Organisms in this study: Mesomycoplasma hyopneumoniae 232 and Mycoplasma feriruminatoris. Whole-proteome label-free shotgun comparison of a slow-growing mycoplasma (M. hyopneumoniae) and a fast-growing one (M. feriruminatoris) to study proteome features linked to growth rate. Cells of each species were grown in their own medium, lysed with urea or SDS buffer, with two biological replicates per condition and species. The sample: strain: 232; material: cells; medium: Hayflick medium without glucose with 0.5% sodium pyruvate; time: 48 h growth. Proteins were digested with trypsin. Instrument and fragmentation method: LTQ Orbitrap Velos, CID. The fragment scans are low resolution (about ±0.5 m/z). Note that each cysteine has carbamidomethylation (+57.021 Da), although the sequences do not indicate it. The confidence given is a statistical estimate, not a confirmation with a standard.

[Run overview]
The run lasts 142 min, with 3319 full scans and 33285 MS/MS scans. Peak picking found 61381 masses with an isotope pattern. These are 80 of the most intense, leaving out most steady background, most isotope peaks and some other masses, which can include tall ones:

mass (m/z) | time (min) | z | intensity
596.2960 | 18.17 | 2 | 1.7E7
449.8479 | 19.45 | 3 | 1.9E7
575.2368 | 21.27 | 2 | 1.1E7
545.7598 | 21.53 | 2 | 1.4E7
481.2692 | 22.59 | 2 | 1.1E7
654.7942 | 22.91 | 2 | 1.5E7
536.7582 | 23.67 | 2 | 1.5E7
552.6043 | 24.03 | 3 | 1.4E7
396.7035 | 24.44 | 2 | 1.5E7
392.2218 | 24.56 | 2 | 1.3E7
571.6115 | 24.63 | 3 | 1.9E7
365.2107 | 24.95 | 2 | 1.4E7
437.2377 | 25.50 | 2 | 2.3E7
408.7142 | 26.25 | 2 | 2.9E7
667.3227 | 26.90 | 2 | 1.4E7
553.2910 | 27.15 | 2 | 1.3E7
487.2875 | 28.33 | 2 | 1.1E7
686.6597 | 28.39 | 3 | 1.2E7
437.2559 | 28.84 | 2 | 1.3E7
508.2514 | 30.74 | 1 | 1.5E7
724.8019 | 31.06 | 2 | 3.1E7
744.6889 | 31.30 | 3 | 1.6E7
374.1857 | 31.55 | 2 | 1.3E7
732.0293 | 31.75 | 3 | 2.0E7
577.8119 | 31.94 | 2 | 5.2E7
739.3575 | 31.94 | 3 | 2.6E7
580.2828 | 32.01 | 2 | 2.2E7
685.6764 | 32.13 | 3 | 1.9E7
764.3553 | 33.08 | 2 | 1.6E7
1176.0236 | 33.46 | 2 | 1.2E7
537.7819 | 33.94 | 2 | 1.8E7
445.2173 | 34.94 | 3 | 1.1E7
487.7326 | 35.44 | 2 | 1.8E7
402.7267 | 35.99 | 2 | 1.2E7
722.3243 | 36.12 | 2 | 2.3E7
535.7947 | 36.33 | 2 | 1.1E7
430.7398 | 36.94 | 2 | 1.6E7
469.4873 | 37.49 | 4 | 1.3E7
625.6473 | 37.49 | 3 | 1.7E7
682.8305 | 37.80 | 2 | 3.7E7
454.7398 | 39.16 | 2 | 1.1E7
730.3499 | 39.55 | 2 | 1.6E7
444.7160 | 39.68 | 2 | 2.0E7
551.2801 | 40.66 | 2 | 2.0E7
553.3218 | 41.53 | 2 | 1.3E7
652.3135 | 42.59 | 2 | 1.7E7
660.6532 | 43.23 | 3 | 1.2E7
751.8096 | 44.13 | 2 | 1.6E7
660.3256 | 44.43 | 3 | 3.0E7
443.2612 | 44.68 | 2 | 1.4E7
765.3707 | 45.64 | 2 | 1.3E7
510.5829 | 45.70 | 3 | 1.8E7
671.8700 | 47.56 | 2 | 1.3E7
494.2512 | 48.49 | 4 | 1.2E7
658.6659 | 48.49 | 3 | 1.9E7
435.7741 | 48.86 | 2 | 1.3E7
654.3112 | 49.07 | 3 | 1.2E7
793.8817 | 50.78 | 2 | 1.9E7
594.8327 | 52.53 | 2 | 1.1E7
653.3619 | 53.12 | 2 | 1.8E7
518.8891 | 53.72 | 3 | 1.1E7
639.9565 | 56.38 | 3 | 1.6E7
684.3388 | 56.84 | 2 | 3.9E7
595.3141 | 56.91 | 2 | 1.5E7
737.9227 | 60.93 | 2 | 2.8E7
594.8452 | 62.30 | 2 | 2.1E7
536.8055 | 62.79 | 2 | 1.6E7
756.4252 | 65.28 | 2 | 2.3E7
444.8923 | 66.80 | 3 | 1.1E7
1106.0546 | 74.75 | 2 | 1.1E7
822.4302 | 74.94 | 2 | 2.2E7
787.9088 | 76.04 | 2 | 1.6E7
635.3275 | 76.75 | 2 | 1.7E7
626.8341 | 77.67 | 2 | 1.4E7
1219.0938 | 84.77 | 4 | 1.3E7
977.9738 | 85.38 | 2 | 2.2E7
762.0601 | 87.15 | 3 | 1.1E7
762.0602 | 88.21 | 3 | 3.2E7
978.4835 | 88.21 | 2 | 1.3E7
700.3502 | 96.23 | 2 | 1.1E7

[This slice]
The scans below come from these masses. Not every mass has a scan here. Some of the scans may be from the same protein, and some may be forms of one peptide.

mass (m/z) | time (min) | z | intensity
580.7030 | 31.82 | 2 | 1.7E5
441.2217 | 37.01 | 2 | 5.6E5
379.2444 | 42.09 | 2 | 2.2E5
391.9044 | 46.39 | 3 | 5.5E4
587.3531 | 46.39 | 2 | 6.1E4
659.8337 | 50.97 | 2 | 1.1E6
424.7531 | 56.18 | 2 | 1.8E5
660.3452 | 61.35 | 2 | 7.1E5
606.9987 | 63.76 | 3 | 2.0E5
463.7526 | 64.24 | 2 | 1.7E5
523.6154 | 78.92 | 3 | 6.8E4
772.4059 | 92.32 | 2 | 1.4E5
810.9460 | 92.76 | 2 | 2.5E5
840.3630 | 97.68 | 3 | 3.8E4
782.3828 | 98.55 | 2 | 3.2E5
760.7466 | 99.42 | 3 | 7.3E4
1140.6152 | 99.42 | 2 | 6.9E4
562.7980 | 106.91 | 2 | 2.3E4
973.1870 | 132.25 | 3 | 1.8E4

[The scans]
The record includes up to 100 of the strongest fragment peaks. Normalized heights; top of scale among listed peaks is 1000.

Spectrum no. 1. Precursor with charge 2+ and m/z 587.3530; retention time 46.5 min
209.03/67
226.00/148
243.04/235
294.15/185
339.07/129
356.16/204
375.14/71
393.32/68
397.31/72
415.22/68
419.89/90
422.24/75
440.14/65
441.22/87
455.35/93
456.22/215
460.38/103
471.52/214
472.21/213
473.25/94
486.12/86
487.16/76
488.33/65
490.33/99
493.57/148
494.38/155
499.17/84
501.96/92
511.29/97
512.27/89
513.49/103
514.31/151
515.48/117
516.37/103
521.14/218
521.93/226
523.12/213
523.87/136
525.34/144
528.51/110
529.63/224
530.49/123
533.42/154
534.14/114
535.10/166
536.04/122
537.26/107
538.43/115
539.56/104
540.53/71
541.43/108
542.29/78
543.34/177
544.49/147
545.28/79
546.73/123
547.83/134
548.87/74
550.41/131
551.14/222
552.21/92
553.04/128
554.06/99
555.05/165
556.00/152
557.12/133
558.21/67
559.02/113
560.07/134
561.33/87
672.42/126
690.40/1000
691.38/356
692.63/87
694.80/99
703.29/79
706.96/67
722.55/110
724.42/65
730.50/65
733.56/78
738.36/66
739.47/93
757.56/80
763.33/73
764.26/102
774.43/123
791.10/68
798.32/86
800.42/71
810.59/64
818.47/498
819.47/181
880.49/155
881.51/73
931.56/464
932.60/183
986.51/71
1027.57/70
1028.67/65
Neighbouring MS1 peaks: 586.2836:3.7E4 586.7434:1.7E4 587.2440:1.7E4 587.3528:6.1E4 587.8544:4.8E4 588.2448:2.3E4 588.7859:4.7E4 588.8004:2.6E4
Identified fragments: 294.15: y2 +FK, 393.32: y3 +V, 494.38: y4 +T, 690.40: y6 +PV, 818.47: y7 +K, 931.56: y8 +I, 243.04: b2 +NQ, 356.16: b3 +I, 880.49: b8, 1027.57: b9 +F, 375.14: y3-H2O, 672.42: y6-H2O, 800.42: y7-H2O, 226.00: b2-NH3, 339.07: b3-NH3, 763.33: b7-H2O, 456.22: a4, 691.38: y6+i, 819.47: y7+i, 881.51: b8+i, 932.60: y8+i
Call: NQIKPVTVFK, 98%
Protein: Alanine--tRNA ligase (alaS, Q601M2, Mesomycoplasma hyopneumoniae)

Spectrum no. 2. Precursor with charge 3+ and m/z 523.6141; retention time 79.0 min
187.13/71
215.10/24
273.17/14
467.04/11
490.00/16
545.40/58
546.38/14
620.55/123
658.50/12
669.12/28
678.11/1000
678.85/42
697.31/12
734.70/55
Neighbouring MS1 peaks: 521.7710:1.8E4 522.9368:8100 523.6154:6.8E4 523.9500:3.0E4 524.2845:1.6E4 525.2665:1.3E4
Identified fragments: 545.40: y5, 658.50: y6 +I, 620.55: y10(2+), 678.11: y11(2+) +D, 734.70: y12(2+) +L, 215.10: b2 +TL, 187.13: a2, 546.38: y5+i
Call: TLDYRFDIPTISK, 90%
Protein: Alanine--tRNA ligase (alaS, Q601M2, Mesomycoplasma hyopneumoniae)

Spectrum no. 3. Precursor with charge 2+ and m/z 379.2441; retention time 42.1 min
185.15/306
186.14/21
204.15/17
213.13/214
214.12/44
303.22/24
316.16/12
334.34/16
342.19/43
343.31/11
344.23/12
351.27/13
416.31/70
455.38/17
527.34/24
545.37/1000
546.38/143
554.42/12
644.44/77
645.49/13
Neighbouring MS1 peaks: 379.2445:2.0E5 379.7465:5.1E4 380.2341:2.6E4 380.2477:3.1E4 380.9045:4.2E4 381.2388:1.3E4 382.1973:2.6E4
Identified fragments: 204.15: y2 +GK, 303.22: y3 +V, 416.31: y4 +I, 545.37: y5 +E, 644.44: y6 +V, 213.13: b2 +LV, 342.19: b3 +E, 554.42: b5 +IV, 527.34: y5-H2O, 185.15: a2, 546.38: y5+i, 645.49: y6+i
Call: LVEIVGK, 99%
Protein: Alanine--tRNA ligase (alaS, Q601M2, Mesomycoplasma hyopneumoniae)

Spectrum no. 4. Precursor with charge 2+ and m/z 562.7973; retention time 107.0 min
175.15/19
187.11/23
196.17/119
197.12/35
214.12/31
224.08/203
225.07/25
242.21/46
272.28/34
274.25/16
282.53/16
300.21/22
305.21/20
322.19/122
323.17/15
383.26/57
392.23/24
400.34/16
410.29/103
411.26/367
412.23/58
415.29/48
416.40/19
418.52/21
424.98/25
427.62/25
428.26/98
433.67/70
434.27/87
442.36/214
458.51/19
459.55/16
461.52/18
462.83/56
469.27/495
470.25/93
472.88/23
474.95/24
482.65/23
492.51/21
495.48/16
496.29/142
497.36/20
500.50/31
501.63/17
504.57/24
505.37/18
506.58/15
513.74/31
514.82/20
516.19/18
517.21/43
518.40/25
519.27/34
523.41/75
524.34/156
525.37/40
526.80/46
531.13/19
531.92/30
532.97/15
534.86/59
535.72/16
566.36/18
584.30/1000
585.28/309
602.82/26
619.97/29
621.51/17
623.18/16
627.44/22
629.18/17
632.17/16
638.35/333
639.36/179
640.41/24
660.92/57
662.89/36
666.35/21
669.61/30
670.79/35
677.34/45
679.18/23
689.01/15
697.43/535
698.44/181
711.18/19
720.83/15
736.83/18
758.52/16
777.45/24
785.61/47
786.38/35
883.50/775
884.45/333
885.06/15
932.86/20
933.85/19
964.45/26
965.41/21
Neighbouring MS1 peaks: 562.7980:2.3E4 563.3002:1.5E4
Identified fragments: 322.19: y2 +FR, 469.27: y3 +F, 584.30: y4 +D, 697.43: y5 +I, 883.50: y6 +W, 442.36: y6(2+), 242.21: b2 +QL, 428.26: b3 +W, 305.21: y2-NH3, 224.08: b2-H2O, 410.29: b3-H2O, 411.26: b3-NH3, 523.41: b4-H2O, 524.34: b4-NH3, 638.35: b5-H2O, 214.12: a2, 412.23: b3-NH3+i, 470.25: y3+i, 525.37: b4-NH3+i, 585.28: y4+i, 698.44: y5+i, 884.45: y6+i
Call: QLWIDFFR, 99%
Protein: Alanine--tRNA ligase (alaS, Q601M2, Mesomycoplasma hyopneumoniae)

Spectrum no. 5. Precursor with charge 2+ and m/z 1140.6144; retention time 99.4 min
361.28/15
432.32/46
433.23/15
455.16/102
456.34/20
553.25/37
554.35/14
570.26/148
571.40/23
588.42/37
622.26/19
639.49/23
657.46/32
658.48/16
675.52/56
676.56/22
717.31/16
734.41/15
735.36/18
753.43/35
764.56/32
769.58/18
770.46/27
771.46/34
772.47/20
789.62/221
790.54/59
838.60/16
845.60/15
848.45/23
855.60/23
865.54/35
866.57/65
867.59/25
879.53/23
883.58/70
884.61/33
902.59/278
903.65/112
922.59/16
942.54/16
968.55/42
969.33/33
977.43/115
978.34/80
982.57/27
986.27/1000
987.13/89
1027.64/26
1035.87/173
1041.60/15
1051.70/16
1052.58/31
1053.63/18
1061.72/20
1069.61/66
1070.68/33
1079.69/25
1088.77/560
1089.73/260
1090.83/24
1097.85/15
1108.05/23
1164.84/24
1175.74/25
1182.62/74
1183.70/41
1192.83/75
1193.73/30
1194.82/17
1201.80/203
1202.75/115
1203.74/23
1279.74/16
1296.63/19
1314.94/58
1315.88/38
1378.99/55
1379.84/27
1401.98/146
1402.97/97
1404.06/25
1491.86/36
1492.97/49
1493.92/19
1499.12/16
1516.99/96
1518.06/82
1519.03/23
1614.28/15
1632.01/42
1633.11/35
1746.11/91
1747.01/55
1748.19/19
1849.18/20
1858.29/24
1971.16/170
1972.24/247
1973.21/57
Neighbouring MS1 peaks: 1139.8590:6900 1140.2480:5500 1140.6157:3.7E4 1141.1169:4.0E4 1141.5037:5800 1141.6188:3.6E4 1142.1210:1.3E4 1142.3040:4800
Identified fragments: 432.32: y4, 588.42: y6 +GV, 675.52: y7 +S, 789.62: y8 +N, 902.59: y9 +I, 1088.77: y10 +W, 1201.80: y11 +L, 1314.94: y12 +L, 1401.98: y13 +S, 1516.99: y14 +D, 1632.01: y15 +D, 1746.11: y16 +N, 1971.16: y18 +PQ, 986.27: y18(2+), 1035.87: y19(2+) +V, 764.56: b7, 879.53: b8 +D, 1079.69: b10 +SL, 1192.83: b11 +L, 1378.99: b12 +W, 1491.86: b13 +I, 657.46: y7-H2O, 977.43: y18-H2O(2+), 1175.74: b11-NH3, 1164.84: a11, 433.23: y4+i, 676.56: y7+i, 790.54: y8+i, 903.65: y9+i, 1089.73: y10+i, 1193.73: b11+i, 1202.75: y11+i, 1315.88: y12+i, 1379.84: b12+i, 1402.97: y13+i, 1518.06: y14+i, 1633.11: y15+i, 1747.01: y16+i, 1972.24: y18+i
Call: PLVPQNDDSLLWINSGVATLK, 99%
Protein: Alanine--tRNA ligase (alaS, Q601M2, Mesomycoplasma hyopneumoniae)

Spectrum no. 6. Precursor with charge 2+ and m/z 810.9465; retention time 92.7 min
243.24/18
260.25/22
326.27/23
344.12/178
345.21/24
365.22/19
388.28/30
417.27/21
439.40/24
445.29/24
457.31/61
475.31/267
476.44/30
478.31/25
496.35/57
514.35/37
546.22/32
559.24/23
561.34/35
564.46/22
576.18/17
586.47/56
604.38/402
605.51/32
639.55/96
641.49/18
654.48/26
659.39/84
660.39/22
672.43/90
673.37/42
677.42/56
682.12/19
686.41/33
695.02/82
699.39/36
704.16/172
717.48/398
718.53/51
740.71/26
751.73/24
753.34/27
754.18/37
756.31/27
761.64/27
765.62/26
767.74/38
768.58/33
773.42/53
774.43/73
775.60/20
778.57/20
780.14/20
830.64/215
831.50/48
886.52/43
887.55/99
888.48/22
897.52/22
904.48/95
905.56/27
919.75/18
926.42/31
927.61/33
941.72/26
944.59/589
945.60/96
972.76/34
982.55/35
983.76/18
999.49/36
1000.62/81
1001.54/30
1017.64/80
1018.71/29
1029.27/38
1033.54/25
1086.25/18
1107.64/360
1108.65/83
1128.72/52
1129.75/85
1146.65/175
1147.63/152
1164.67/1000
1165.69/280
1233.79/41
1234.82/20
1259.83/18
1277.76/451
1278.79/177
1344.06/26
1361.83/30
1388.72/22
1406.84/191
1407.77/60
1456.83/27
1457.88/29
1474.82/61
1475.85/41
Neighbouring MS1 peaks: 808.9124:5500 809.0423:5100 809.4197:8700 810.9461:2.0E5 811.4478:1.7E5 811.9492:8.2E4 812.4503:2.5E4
Identified fragments: 260.25: y2 +LK, 388.28: y3 +Q, 475.31: y4 +S, 604.38: y5 +E, 717.48: y6 +L, 830.64: y7 +L, 944.59: y8 +N, 1107.64: y9 +Y, 1164.67: y10 +G, 1277.76: y11 +I, 639.55: y11(2+), 1406.84: y12 +E, 704.16: y12(2+), 344.12: b3 +TLE, 514.35: b5 +IG, 677.42: b6 +Y, 904.48: b8 +NL, 1017.64: b9 +L, 1146.65: b10 +E, 1233.79: b11 +S, 1361.83: b12 +Q, 1474.82: b13 +L, 243.24: y2-NH3, 699.39: y6-H2O, 927.61: y8-NH3, 1259.83: y11-H2O, 1388.72: y12-H2O, 695.02: y12-H2O(2+), 326.27: b3-H2O, 439.40: b4-H2O, 496.35: b5-H2O, 659.39: b6-H2O, 773.42: b7-H2O, 774.43: b7-NH3, 886.52: b8-H2O, 887.55: b8-NH3, 1000.62: b9-NH3, 1128.72: b10-H2O, 1129.75: b10-NH3, 1456.83: b13-H2O, 1457.88: b13-NH3, 476.44: y4+i, 605.51: y5+i, 718.53: y6+i, 775.60: b7-NH3+i, 831.50: y7+i, 888.48: b8-NH3+i, 905.56: b8+i, 945.60: y8+i, 1001.54: b9-NH3+i, 1018.71: b9+i, 1108.65: y9+i, 1165.69: y10+i, 1234.82: b11+i, 1278.79: y11+i, 1407.77: y12+i, 1475.85: b13+i
Call: TLEIGYNLLESQLK, 99%
Protein: Alanine--tRNA ligase (alaS, Q601M2, Mesomycoplasma hyopneumoniae)

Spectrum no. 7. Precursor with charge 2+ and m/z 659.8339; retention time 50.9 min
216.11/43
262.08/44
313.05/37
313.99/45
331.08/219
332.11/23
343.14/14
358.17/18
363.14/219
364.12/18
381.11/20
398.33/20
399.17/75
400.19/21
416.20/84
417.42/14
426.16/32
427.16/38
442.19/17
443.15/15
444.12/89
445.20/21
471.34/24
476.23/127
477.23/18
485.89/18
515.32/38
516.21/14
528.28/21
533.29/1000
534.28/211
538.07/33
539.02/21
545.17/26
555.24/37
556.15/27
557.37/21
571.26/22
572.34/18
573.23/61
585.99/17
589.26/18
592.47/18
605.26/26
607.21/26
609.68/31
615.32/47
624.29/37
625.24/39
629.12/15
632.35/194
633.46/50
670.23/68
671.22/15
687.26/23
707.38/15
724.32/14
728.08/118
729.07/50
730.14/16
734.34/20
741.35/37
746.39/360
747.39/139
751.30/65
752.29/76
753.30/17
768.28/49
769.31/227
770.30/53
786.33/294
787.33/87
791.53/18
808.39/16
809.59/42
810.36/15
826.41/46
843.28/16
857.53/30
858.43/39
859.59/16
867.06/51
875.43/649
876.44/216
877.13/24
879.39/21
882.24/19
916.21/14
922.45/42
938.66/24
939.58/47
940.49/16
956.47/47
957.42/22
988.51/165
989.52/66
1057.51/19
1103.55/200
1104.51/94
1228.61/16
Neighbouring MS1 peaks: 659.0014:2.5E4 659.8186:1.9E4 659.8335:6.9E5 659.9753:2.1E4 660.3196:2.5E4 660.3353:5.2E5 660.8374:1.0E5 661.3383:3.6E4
Identified fragments: 262.08: y2 +SR, 363.14: y3 +T, 476.23: y4 +L, 533.29: y5 +G, 632.35: y6 +V, 746.39: y7 +N, 875.43: y8 +E, 988.51: y9 +I, 1103.55: y10 +D, 216.11: b2 +TN, 331.08: b3 +D, 444.12: b4 +I, 573.23: b5 +E, 687.26: b6 +N, 786.33: b7 +V, 956.47: b9 +GL, 1057.51: b10 +T, 515.32: y5-H2O, 615.32: y6-NH3, 858.43: y8-NH3, 313.05: b3-H2O, 313.99: b3-NH3, 426.16: b4-H2O, 427.16: b4-NH3, 555.24: b5-H2O, 670.23: b6-NH3, 768.28: b7-H2O, 769.31: b7-NH3, 826.41: b8-NH3, 416.20: a4, 545.17: a5, 364.12: y3+i, 445.20: b4+i, 477.23: y4+i, 534.28: y5+i, 633.46: y6+i, 671.22: b6-NH3+i, 747.39: y7+i, 770.30: b7-NH3+i, 787.33: b7+i, 859.59: y8-NH3+i, 876.44: y8+i, 957.42: b9+i, 989.52: y9+i, 1104.51: y10+i
Call: TNDIENVGLTSR, 99%
Protein: Alanine--tRNA ligase (alaS, Q601M2, Mesomycoplasma hyopneumoniae)

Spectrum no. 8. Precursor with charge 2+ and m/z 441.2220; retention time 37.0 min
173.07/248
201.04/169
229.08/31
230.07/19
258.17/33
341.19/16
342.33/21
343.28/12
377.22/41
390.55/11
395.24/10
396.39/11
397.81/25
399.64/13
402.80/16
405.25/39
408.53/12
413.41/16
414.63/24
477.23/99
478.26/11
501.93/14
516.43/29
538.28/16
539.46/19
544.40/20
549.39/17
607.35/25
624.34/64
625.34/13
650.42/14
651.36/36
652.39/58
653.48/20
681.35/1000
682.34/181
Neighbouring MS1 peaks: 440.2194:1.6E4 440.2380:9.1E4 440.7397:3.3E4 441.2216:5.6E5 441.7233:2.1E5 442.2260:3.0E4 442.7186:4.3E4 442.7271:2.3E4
Identified fragments: 477.23: y4, 624.34: y5 +F, 681.35: y6 +G, 397.81: y7(2+) +L, 201.04: b2 +SL, 405.25: b4 +GF, 607.35: y5-NH3, 173.07: a2, 377.22: a4, 478.26: y4+i, 625.34: y5+i, 682.34: y6+i
Call: SLGFSNEK, 99%
Protein: Alanine--tRNA ligase (alaS, Q601M2, Mesomycoplasma hyopneumoniae)

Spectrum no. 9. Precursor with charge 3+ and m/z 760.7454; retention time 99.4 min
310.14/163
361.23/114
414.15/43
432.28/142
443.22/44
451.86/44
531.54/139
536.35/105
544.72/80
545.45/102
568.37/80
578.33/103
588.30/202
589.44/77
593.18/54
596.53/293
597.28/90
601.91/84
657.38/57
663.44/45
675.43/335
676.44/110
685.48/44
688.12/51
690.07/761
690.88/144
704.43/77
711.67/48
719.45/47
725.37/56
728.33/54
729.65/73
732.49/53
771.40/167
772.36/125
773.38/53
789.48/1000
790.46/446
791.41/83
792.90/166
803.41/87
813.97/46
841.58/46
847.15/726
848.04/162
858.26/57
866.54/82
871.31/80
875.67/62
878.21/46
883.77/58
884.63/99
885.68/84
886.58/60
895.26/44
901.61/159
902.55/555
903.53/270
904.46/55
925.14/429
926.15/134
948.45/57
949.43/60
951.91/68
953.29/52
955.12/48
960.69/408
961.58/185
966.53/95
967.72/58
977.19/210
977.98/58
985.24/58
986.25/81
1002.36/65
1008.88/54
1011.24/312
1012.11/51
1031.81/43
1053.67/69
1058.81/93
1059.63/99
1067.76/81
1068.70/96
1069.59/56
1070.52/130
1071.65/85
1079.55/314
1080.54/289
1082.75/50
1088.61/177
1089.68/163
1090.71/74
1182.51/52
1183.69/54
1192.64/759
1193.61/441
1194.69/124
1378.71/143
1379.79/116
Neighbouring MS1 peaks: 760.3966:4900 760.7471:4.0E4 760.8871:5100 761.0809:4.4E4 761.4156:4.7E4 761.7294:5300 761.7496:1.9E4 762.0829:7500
The same neutral mass as scan 5, in a different charge state and at about the same time. Recurring here: scan 5's b12, y4, y6, y7, y8, y9, y10 and y18(2+).
Identified fragments: 361.23: y3 +TLK, 432.28: y4 +A, 588.30: y6 +GV, 675.43: y7 +S, 789.48: y8 +N, 902.55: y9 +I, 451.86: y9(2+), 1088.61: y10 +W, 544.72: y10(2+), 986.25: y18(2+), 310.14: b3 +PLV, 966.53: b9, 1079.55: b10 +L, 1192.64: b11 +L, 597.28: b11(2+), 1378.71: b12 +W, 690.07: b12(2+), 803.41: b14(2+) +IN, 847.15: b15(2+) +S, 925.14: b17(2+) +GV, 960.69: b18(2+) +A, 1011.24: b19(2+) +T, 1067.76: b20(2+) +L, 657.38: y7-H2O, 771.40: y8-H2O, 884.63: y9-H2O, 1183.69: y11-H2O, 977.19: y18-H2O(2+), 948.45: b9-H2O, 949.43: b9-NH3, 866.54: b16-H2O(2+), 1058.81: b20-H2O(2+), 531.54: b10-H2O(2+) or y5, 589.44: y6+i, 676.44: y7+i, 790.46: y8+i, 903.53: y9+i, 967.72: b9+i, 1193.61: b11+i, 1379.79: b12+i
Call: PLVPQNDDSLLWINSGVATLK, 99%
Protein: Alanine--tRNA ligase (alaS, Q601M2, Mesomycoplasma hyopneumoniae)

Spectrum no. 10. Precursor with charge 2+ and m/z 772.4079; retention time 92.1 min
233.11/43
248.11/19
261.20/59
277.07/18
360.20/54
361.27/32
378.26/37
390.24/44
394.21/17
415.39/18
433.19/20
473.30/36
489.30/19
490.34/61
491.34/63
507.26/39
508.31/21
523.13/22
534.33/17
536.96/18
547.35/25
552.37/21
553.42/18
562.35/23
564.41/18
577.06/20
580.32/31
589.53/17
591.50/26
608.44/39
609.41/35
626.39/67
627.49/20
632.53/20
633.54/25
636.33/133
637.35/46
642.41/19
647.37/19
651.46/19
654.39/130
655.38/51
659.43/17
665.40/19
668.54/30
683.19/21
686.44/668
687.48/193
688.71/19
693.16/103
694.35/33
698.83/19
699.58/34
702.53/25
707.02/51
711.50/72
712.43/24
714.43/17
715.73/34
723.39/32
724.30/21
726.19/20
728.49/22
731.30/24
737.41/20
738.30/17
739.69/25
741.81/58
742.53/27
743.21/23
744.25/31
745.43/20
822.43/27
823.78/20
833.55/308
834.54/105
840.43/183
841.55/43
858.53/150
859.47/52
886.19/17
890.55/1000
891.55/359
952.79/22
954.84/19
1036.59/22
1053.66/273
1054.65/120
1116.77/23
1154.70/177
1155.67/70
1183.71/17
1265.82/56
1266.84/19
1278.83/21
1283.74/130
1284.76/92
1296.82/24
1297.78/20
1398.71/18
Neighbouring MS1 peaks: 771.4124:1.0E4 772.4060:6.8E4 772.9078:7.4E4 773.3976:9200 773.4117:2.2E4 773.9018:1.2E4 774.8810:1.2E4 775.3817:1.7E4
Identified fragments: 490.34: y4, 686.44: y6 +PV, 833.55: y7 +F, 890.55: y8 +G, 1053.66: y9 +Y, 1154.70: y10 +T, 1283.74: y11 +E, 261.20: b2 +LF, 390.24: b3 +E, 491.34: b4 +T, 654.39: b5 +Y, 711.50: b6 +G, 858.53: b7 +F, 1054.65: b9 +PV, 1296.82: b11 +EL, 668.54: y6-H2O, 636.33: b5-H2O, 840.43: b7-H2O, 626.39: a5, 655.38: b5+i, 687.48: y6+i, 712.43: b6+i, 834.54: y7+i, 841.55: b7-H2O+i, 859.47: b7+i, 891.55: y8+i, 1284.76: y11+i, 1297.78: b11+i
Call: LFETYGFPVELTK, 99%
Protein: Alanine--tRNA ligase (alaS, Q601M2, Mesomycoplasma hyopneumoniae)

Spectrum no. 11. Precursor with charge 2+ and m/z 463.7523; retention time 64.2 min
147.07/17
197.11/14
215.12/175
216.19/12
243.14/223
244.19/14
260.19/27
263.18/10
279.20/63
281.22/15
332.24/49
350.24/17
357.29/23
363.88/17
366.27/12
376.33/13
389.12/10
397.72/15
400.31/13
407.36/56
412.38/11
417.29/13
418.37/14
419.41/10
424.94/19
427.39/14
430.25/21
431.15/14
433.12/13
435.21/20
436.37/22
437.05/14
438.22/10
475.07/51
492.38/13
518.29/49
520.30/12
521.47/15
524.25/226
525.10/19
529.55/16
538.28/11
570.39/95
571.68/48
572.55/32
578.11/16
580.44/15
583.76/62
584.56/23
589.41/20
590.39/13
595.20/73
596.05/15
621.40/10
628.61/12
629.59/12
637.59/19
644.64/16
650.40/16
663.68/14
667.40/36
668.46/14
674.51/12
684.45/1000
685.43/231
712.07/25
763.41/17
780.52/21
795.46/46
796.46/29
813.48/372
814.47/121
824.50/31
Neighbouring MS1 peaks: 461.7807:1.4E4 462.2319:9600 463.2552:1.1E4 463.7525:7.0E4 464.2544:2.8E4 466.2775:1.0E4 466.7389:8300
Identified fragments: 260.19: y2 +LK, 407.36: y3 +F, 570.39: y4 +Y, 684.45: y5 +N, 813.48: y6 +E, 243.14: b2 +IE, 357.29: b3 +N, 780.52: b6 +YFL, 795.46: y6-H2O, 215.12: a2, 685.43: y5+i, 814.47: y6+i
Call: IENYFLK, 99%
Protein: Alanine--tRNA ligase (alaS, Q601M2, Mesomycoplasma hyopneumoniae)

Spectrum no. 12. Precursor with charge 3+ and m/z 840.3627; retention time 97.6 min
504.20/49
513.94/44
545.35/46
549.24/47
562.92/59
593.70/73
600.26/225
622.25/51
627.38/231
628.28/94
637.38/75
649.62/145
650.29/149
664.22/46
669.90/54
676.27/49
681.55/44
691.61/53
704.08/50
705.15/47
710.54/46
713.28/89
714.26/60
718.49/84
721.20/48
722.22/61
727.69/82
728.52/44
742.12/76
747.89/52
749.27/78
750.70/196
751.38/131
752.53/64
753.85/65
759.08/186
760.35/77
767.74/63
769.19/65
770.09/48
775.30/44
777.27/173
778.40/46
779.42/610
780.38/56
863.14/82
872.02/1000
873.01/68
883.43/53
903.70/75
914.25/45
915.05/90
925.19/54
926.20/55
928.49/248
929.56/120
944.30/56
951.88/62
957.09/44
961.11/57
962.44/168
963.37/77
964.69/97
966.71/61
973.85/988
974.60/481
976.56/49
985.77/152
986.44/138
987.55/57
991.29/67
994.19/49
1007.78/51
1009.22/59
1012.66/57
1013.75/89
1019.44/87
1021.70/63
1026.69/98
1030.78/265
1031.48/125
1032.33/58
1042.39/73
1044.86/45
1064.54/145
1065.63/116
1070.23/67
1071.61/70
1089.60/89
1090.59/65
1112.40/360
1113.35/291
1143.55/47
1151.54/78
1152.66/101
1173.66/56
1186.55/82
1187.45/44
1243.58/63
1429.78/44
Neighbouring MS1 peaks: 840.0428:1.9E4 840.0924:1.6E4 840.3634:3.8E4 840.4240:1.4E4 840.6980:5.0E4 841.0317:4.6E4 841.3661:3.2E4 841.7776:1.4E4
Identified fragments: 600.26: y4, 713.28: y5 +I, 1089.60: y8 +CSE, 1186.55: y9 +P, 1243.58: y10 +G, 750.70: y12(2+) +PC, 779.42: y13(2+) +G, 872.02: y15(2+) +GQ, 928.49: y16(2+) +L, 985.77: y17(2+) +D, 1152.66: y19(2+) +FW, 549.24: b4, 664.22: b5 +D, 777.27: b6 +L, 962.44: b8 +GQ, 1019.44: b9 +G, 778.40: b6+i, 963.37: b8+i, 1090.59: y8+i, 1187.45: y9+i
Call: TNFWDLGQGPCGPCSEIYFDR, 99%
Protein: Alanine--tRNA ligase (alaS, Q601M2, Mesomycoplasma hyopneumoniae)

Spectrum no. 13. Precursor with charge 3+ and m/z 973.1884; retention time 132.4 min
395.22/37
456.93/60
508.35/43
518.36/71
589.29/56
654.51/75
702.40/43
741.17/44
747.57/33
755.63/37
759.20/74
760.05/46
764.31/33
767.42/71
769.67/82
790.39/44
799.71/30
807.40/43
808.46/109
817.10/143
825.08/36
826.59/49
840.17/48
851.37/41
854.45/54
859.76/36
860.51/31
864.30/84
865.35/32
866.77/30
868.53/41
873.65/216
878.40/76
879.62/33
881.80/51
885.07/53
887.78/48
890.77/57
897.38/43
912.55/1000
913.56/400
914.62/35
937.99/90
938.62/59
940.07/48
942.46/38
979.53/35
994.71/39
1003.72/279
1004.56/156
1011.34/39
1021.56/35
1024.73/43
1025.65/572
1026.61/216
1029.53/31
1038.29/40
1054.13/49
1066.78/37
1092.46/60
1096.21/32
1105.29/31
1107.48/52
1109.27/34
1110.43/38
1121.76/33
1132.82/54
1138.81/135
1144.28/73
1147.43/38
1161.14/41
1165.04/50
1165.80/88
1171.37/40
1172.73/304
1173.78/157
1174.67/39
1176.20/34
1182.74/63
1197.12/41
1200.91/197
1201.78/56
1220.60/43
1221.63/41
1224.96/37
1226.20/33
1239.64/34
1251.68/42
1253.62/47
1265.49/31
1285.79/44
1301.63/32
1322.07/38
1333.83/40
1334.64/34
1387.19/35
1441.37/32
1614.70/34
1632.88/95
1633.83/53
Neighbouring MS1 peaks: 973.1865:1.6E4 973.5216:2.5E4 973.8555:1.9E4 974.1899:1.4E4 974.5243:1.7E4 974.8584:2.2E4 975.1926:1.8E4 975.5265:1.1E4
Identified fragments: 518.36: y4, 702.40: y6 +IA, 912.55: y8 +PI, 1025.65: y9 +L, 1172.73: y10 +F, 1285.79: y11 +L, 1132.82: y20(2+), 654.51: b6, 769.67: b7 +D, 826.59: b8 +G, 1024.73: b10 +PT, 1138.81: b11 +N, 1632.88: b15, 817.10: b15(2+), 873.65: b16(2+) +L, 1003.72: b18(2+) +FL, 1200.91: b22(2+), 937.99: b17-H2O(2+), 913.56: y8+i, 1026.61: y9+i, 1173.78: y10+i, 1633.83: b15+i
Call: IVSILQDGPTNYDTDLFLPIIAEIEK, 99%
Protein: Alanine--tRNA ligase (alaS, Q601M2, Mesomycoplasma hyopneumoniae)

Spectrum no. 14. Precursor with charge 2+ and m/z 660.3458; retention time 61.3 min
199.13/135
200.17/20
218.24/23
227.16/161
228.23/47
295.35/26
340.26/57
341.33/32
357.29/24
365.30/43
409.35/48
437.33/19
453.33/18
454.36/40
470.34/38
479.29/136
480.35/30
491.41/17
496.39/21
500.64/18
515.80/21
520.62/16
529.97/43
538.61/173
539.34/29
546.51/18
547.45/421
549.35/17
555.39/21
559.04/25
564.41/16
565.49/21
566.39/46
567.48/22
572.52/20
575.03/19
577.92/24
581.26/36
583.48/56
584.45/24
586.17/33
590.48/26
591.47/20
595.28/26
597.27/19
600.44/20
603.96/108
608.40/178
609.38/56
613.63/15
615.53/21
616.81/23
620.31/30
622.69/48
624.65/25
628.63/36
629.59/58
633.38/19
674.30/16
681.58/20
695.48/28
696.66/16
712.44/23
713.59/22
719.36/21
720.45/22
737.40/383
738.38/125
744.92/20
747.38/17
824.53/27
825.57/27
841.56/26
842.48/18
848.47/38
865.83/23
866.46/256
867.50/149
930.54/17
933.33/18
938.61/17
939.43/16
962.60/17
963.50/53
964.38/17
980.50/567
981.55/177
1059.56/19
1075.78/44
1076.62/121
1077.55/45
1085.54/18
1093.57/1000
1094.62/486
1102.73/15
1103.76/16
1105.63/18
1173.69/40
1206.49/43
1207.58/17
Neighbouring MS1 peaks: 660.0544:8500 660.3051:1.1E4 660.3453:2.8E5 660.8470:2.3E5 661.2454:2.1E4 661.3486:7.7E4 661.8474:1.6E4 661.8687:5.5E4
Identified fragments: 218.24: y2 +AK, 365.30: y3 +F, 479.29: y4 +N, 608.40: y5 +E, 737.40: y6 +E, 866.46: y7 +E, 980.50: y8 +N, 1093.57: y9 +L, 547.45: y9(2+), 603.96: y10(2+) +I, 227.16: b2 +II, 340.26: b3 +L, 454.36: b4 +N, 583.48: b5 +E, 712.44: b6 +E, 841.56: b7 +E, 1173.69: b10 +NFA, 719.36: y6-H2O, 720.45: y6-NH3, 848.47: y7-H2O, 963.50: y8-NH3, 1076.62: y9-NH3, 566.39: b5-NH3, 695.48: b6-NH3, 824.53: b7-NH3, 199.13: a2, 555.39: a5, 480.35: y4+i, 567.48: b5-NH3+i, 584.45: b5+i, 609.38: y5+i, 696.66: b6-NH3+i, 738.38: y6+i, 842.48: b7+i, 867.50: y7+i, 964.38: y8-NH3+i, 981.55: y8+i, 1077.55: y9-NH3+i, 1094.62: y9+i
Call: IILNEEENFAK, 99%
Protein: Alanine--tRNA ligase (alaS, Q601M2, Mesomycoplasma hyopneumoniae)

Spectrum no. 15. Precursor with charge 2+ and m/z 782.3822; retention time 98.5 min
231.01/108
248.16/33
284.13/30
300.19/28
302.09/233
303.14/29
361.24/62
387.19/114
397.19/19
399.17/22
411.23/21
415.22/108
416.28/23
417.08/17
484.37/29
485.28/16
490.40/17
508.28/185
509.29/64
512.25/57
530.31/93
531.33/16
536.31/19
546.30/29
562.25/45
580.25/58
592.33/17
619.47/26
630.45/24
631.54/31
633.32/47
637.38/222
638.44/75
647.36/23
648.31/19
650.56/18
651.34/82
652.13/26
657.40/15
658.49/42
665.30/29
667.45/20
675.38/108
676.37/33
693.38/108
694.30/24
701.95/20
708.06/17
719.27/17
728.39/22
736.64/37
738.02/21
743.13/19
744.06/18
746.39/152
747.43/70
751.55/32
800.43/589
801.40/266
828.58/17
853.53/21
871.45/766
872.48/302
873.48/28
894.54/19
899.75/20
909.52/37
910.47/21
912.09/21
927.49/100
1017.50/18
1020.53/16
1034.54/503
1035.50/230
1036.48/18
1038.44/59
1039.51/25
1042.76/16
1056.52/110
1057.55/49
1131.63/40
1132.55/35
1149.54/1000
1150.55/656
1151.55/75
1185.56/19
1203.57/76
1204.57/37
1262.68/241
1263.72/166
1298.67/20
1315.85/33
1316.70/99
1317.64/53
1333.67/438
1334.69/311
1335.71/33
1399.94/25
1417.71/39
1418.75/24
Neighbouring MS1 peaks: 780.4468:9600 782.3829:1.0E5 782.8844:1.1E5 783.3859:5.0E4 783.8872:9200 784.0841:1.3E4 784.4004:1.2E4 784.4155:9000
Identified fragments: 248.16: y2 +TK, 361.24: y3 +L, 508.28: y4 +F, 637.38: y5 +E, 800.43: y6 +Y, 871.45: y7 +A, 1034.54: y8 +Y, 1149.54: y9 +D, 1262.68: y10 +I, 1333.67: y11 +A, 667.45: y11(2+), 231.01: b2 +TE, 302.09: b3 +A, 415.22: b4 +I, 530.31: b5 +D, 693.38: b6 +Y, 927.49: b8 +AY, 1056.52: b9 +E, 1203.57: b10 +F, 1417.71: b12 +LT, 853.53: y7-H2O, 1131.63: y9-H2O, 284.13: b3-H2O, 397.19: b4-H2O, 512.25: b5-H2O, 675.38: b6-H2O, 746.39: b7-H2O, 909.52: b8-H2O, 1038.44: b9-H2O, 1185.56: b10-H2O, 1298.67: b11-H2O, 387.19: a4, 665.30: a6, 1316.70: b11 or y11-NH3, 416.28: b4+i, 509.29: y4+i, 531.33: b5+i, 638.44: y5+i, 676.37: b6-H2O+i, 694.30: b6+i, 747.43: b7-H2O+i, 801.40: y6+i, 872.48: y7+i, 910.47: b8-H2O+i, 1035.50: y8+i, 1039.51: b9-H2O+i, 1057.55: b9+i, 1150.55: y9+i, 1204.57: b10+i, 1263.72: y10+i, 1334.69: y11+i, 1418.75: b12+i
Call: TEAIDYAYEFLTK, 99%
Protein: Alanine--tRNA ligase (alaS, Q601M2, Mesomycoplasma hyopneumoniae)

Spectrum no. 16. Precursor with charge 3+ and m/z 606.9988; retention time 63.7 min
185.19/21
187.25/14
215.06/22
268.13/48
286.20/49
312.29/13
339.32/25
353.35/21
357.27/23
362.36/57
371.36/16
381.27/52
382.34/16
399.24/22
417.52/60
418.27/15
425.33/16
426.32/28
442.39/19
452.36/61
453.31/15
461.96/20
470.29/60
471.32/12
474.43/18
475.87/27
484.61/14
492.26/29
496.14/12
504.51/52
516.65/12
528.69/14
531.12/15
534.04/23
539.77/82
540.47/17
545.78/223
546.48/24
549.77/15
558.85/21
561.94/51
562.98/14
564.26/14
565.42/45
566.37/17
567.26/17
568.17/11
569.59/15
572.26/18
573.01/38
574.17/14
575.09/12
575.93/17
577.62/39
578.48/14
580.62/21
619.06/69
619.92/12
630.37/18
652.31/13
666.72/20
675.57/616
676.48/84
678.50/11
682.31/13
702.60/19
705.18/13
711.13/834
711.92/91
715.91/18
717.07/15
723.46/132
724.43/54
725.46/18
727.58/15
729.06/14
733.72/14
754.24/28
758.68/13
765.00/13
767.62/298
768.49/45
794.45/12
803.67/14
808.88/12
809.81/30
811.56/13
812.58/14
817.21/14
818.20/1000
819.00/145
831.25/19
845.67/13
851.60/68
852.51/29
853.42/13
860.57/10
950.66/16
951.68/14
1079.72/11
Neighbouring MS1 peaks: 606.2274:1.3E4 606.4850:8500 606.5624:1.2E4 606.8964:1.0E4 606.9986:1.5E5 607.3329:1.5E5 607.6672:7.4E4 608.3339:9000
Identified fragments: 723.46: y6, 362.36: y6(2+), 504.51: y9(2+) +GVQ, 561.94: y10(2+) +D, 619.06: y11(2+) +N, 675.57: y12(2+) +I, 711.13: y13(2+) +A, 767.62: y14(2+) +L, 818.20: y15(2+) +T, 545.78: y15(3+), 185.19: b2 +AI, 286.20: b3 +T, 399.24: b4 +L, 470.29: b5 +A, 268.13: b3-H2O, 381.27: b4-H2O, 452.36: b5-H2O, 565.42: b6-H2O, 539.77: b11-H2O(2+) or y15-H2O(3+), 382.34: b4-H2O+i, 453.31: b5-H2O+i, 471.32: b5+i, 566.37: b6-H2O+i, 724.43: y6+i
Call: AITLAINDGVQPSNLHR, 99%
Protein: Alanine--tRNA ligase (alaS, Q601M2, Mesomycoplasma hyopneumoniae)

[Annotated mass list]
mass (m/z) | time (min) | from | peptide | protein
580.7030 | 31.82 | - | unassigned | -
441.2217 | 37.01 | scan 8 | SLGFSNEK | alaS
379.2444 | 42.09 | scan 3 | LVEIVGK | alaS
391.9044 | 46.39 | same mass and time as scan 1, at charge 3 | NQIKPVTVFK | alaS
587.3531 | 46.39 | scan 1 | NQIKPVTVFK | alaS
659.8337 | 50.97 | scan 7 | TNDIENVGLTSR | alaS
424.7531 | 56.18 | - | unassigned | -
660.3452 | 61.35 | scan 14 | IILNEEENFAK | alaS
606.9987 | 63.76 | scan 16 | AITLAINDGVQPSNLHR | alaS
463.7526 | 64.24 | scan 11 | IENYFLK | alaS
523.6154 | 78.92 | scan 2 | TLDYRFDIPTISK | alaS
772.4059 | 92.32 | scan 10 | LFETYGFPVELTK | alaS
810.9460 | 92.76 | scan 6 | TLEIGYNLLESQLK | alaS
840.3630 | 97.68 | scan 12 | TNFWDLGQGPCGPCSEIYFDR | alaS
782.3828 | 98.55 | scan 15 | TEAIDYAYEFLTK | alaS
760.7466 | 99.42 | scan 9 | PLVPQNDDSLLWINSGVATLK | alaS
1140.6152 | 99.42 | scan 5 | PLVPQNDDSLLWINSGVATLK | alaS
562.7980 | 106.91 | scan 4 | QLWIDFFR | alaS
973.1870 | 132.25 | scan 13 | IVSILQDGPTNYDTDLFLPIIAEIEK | alaS

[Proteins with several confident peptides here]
- Scans 1, 2, 3, 4, 5, 6, 7, 8, 9, 10, 11, 12, 13, 14, 15 and 16: 15 peptides of Alanine--tRNA ligase (alaS, Q601M2, Mesomycoplasma hyopneumoniae). These scans cover residues 11-18, 29-49, 72-83, 102-114, 140-147, 155-175, 232-257, 265-271, 291-307, 335-379 and 383-405 of its 883 residues.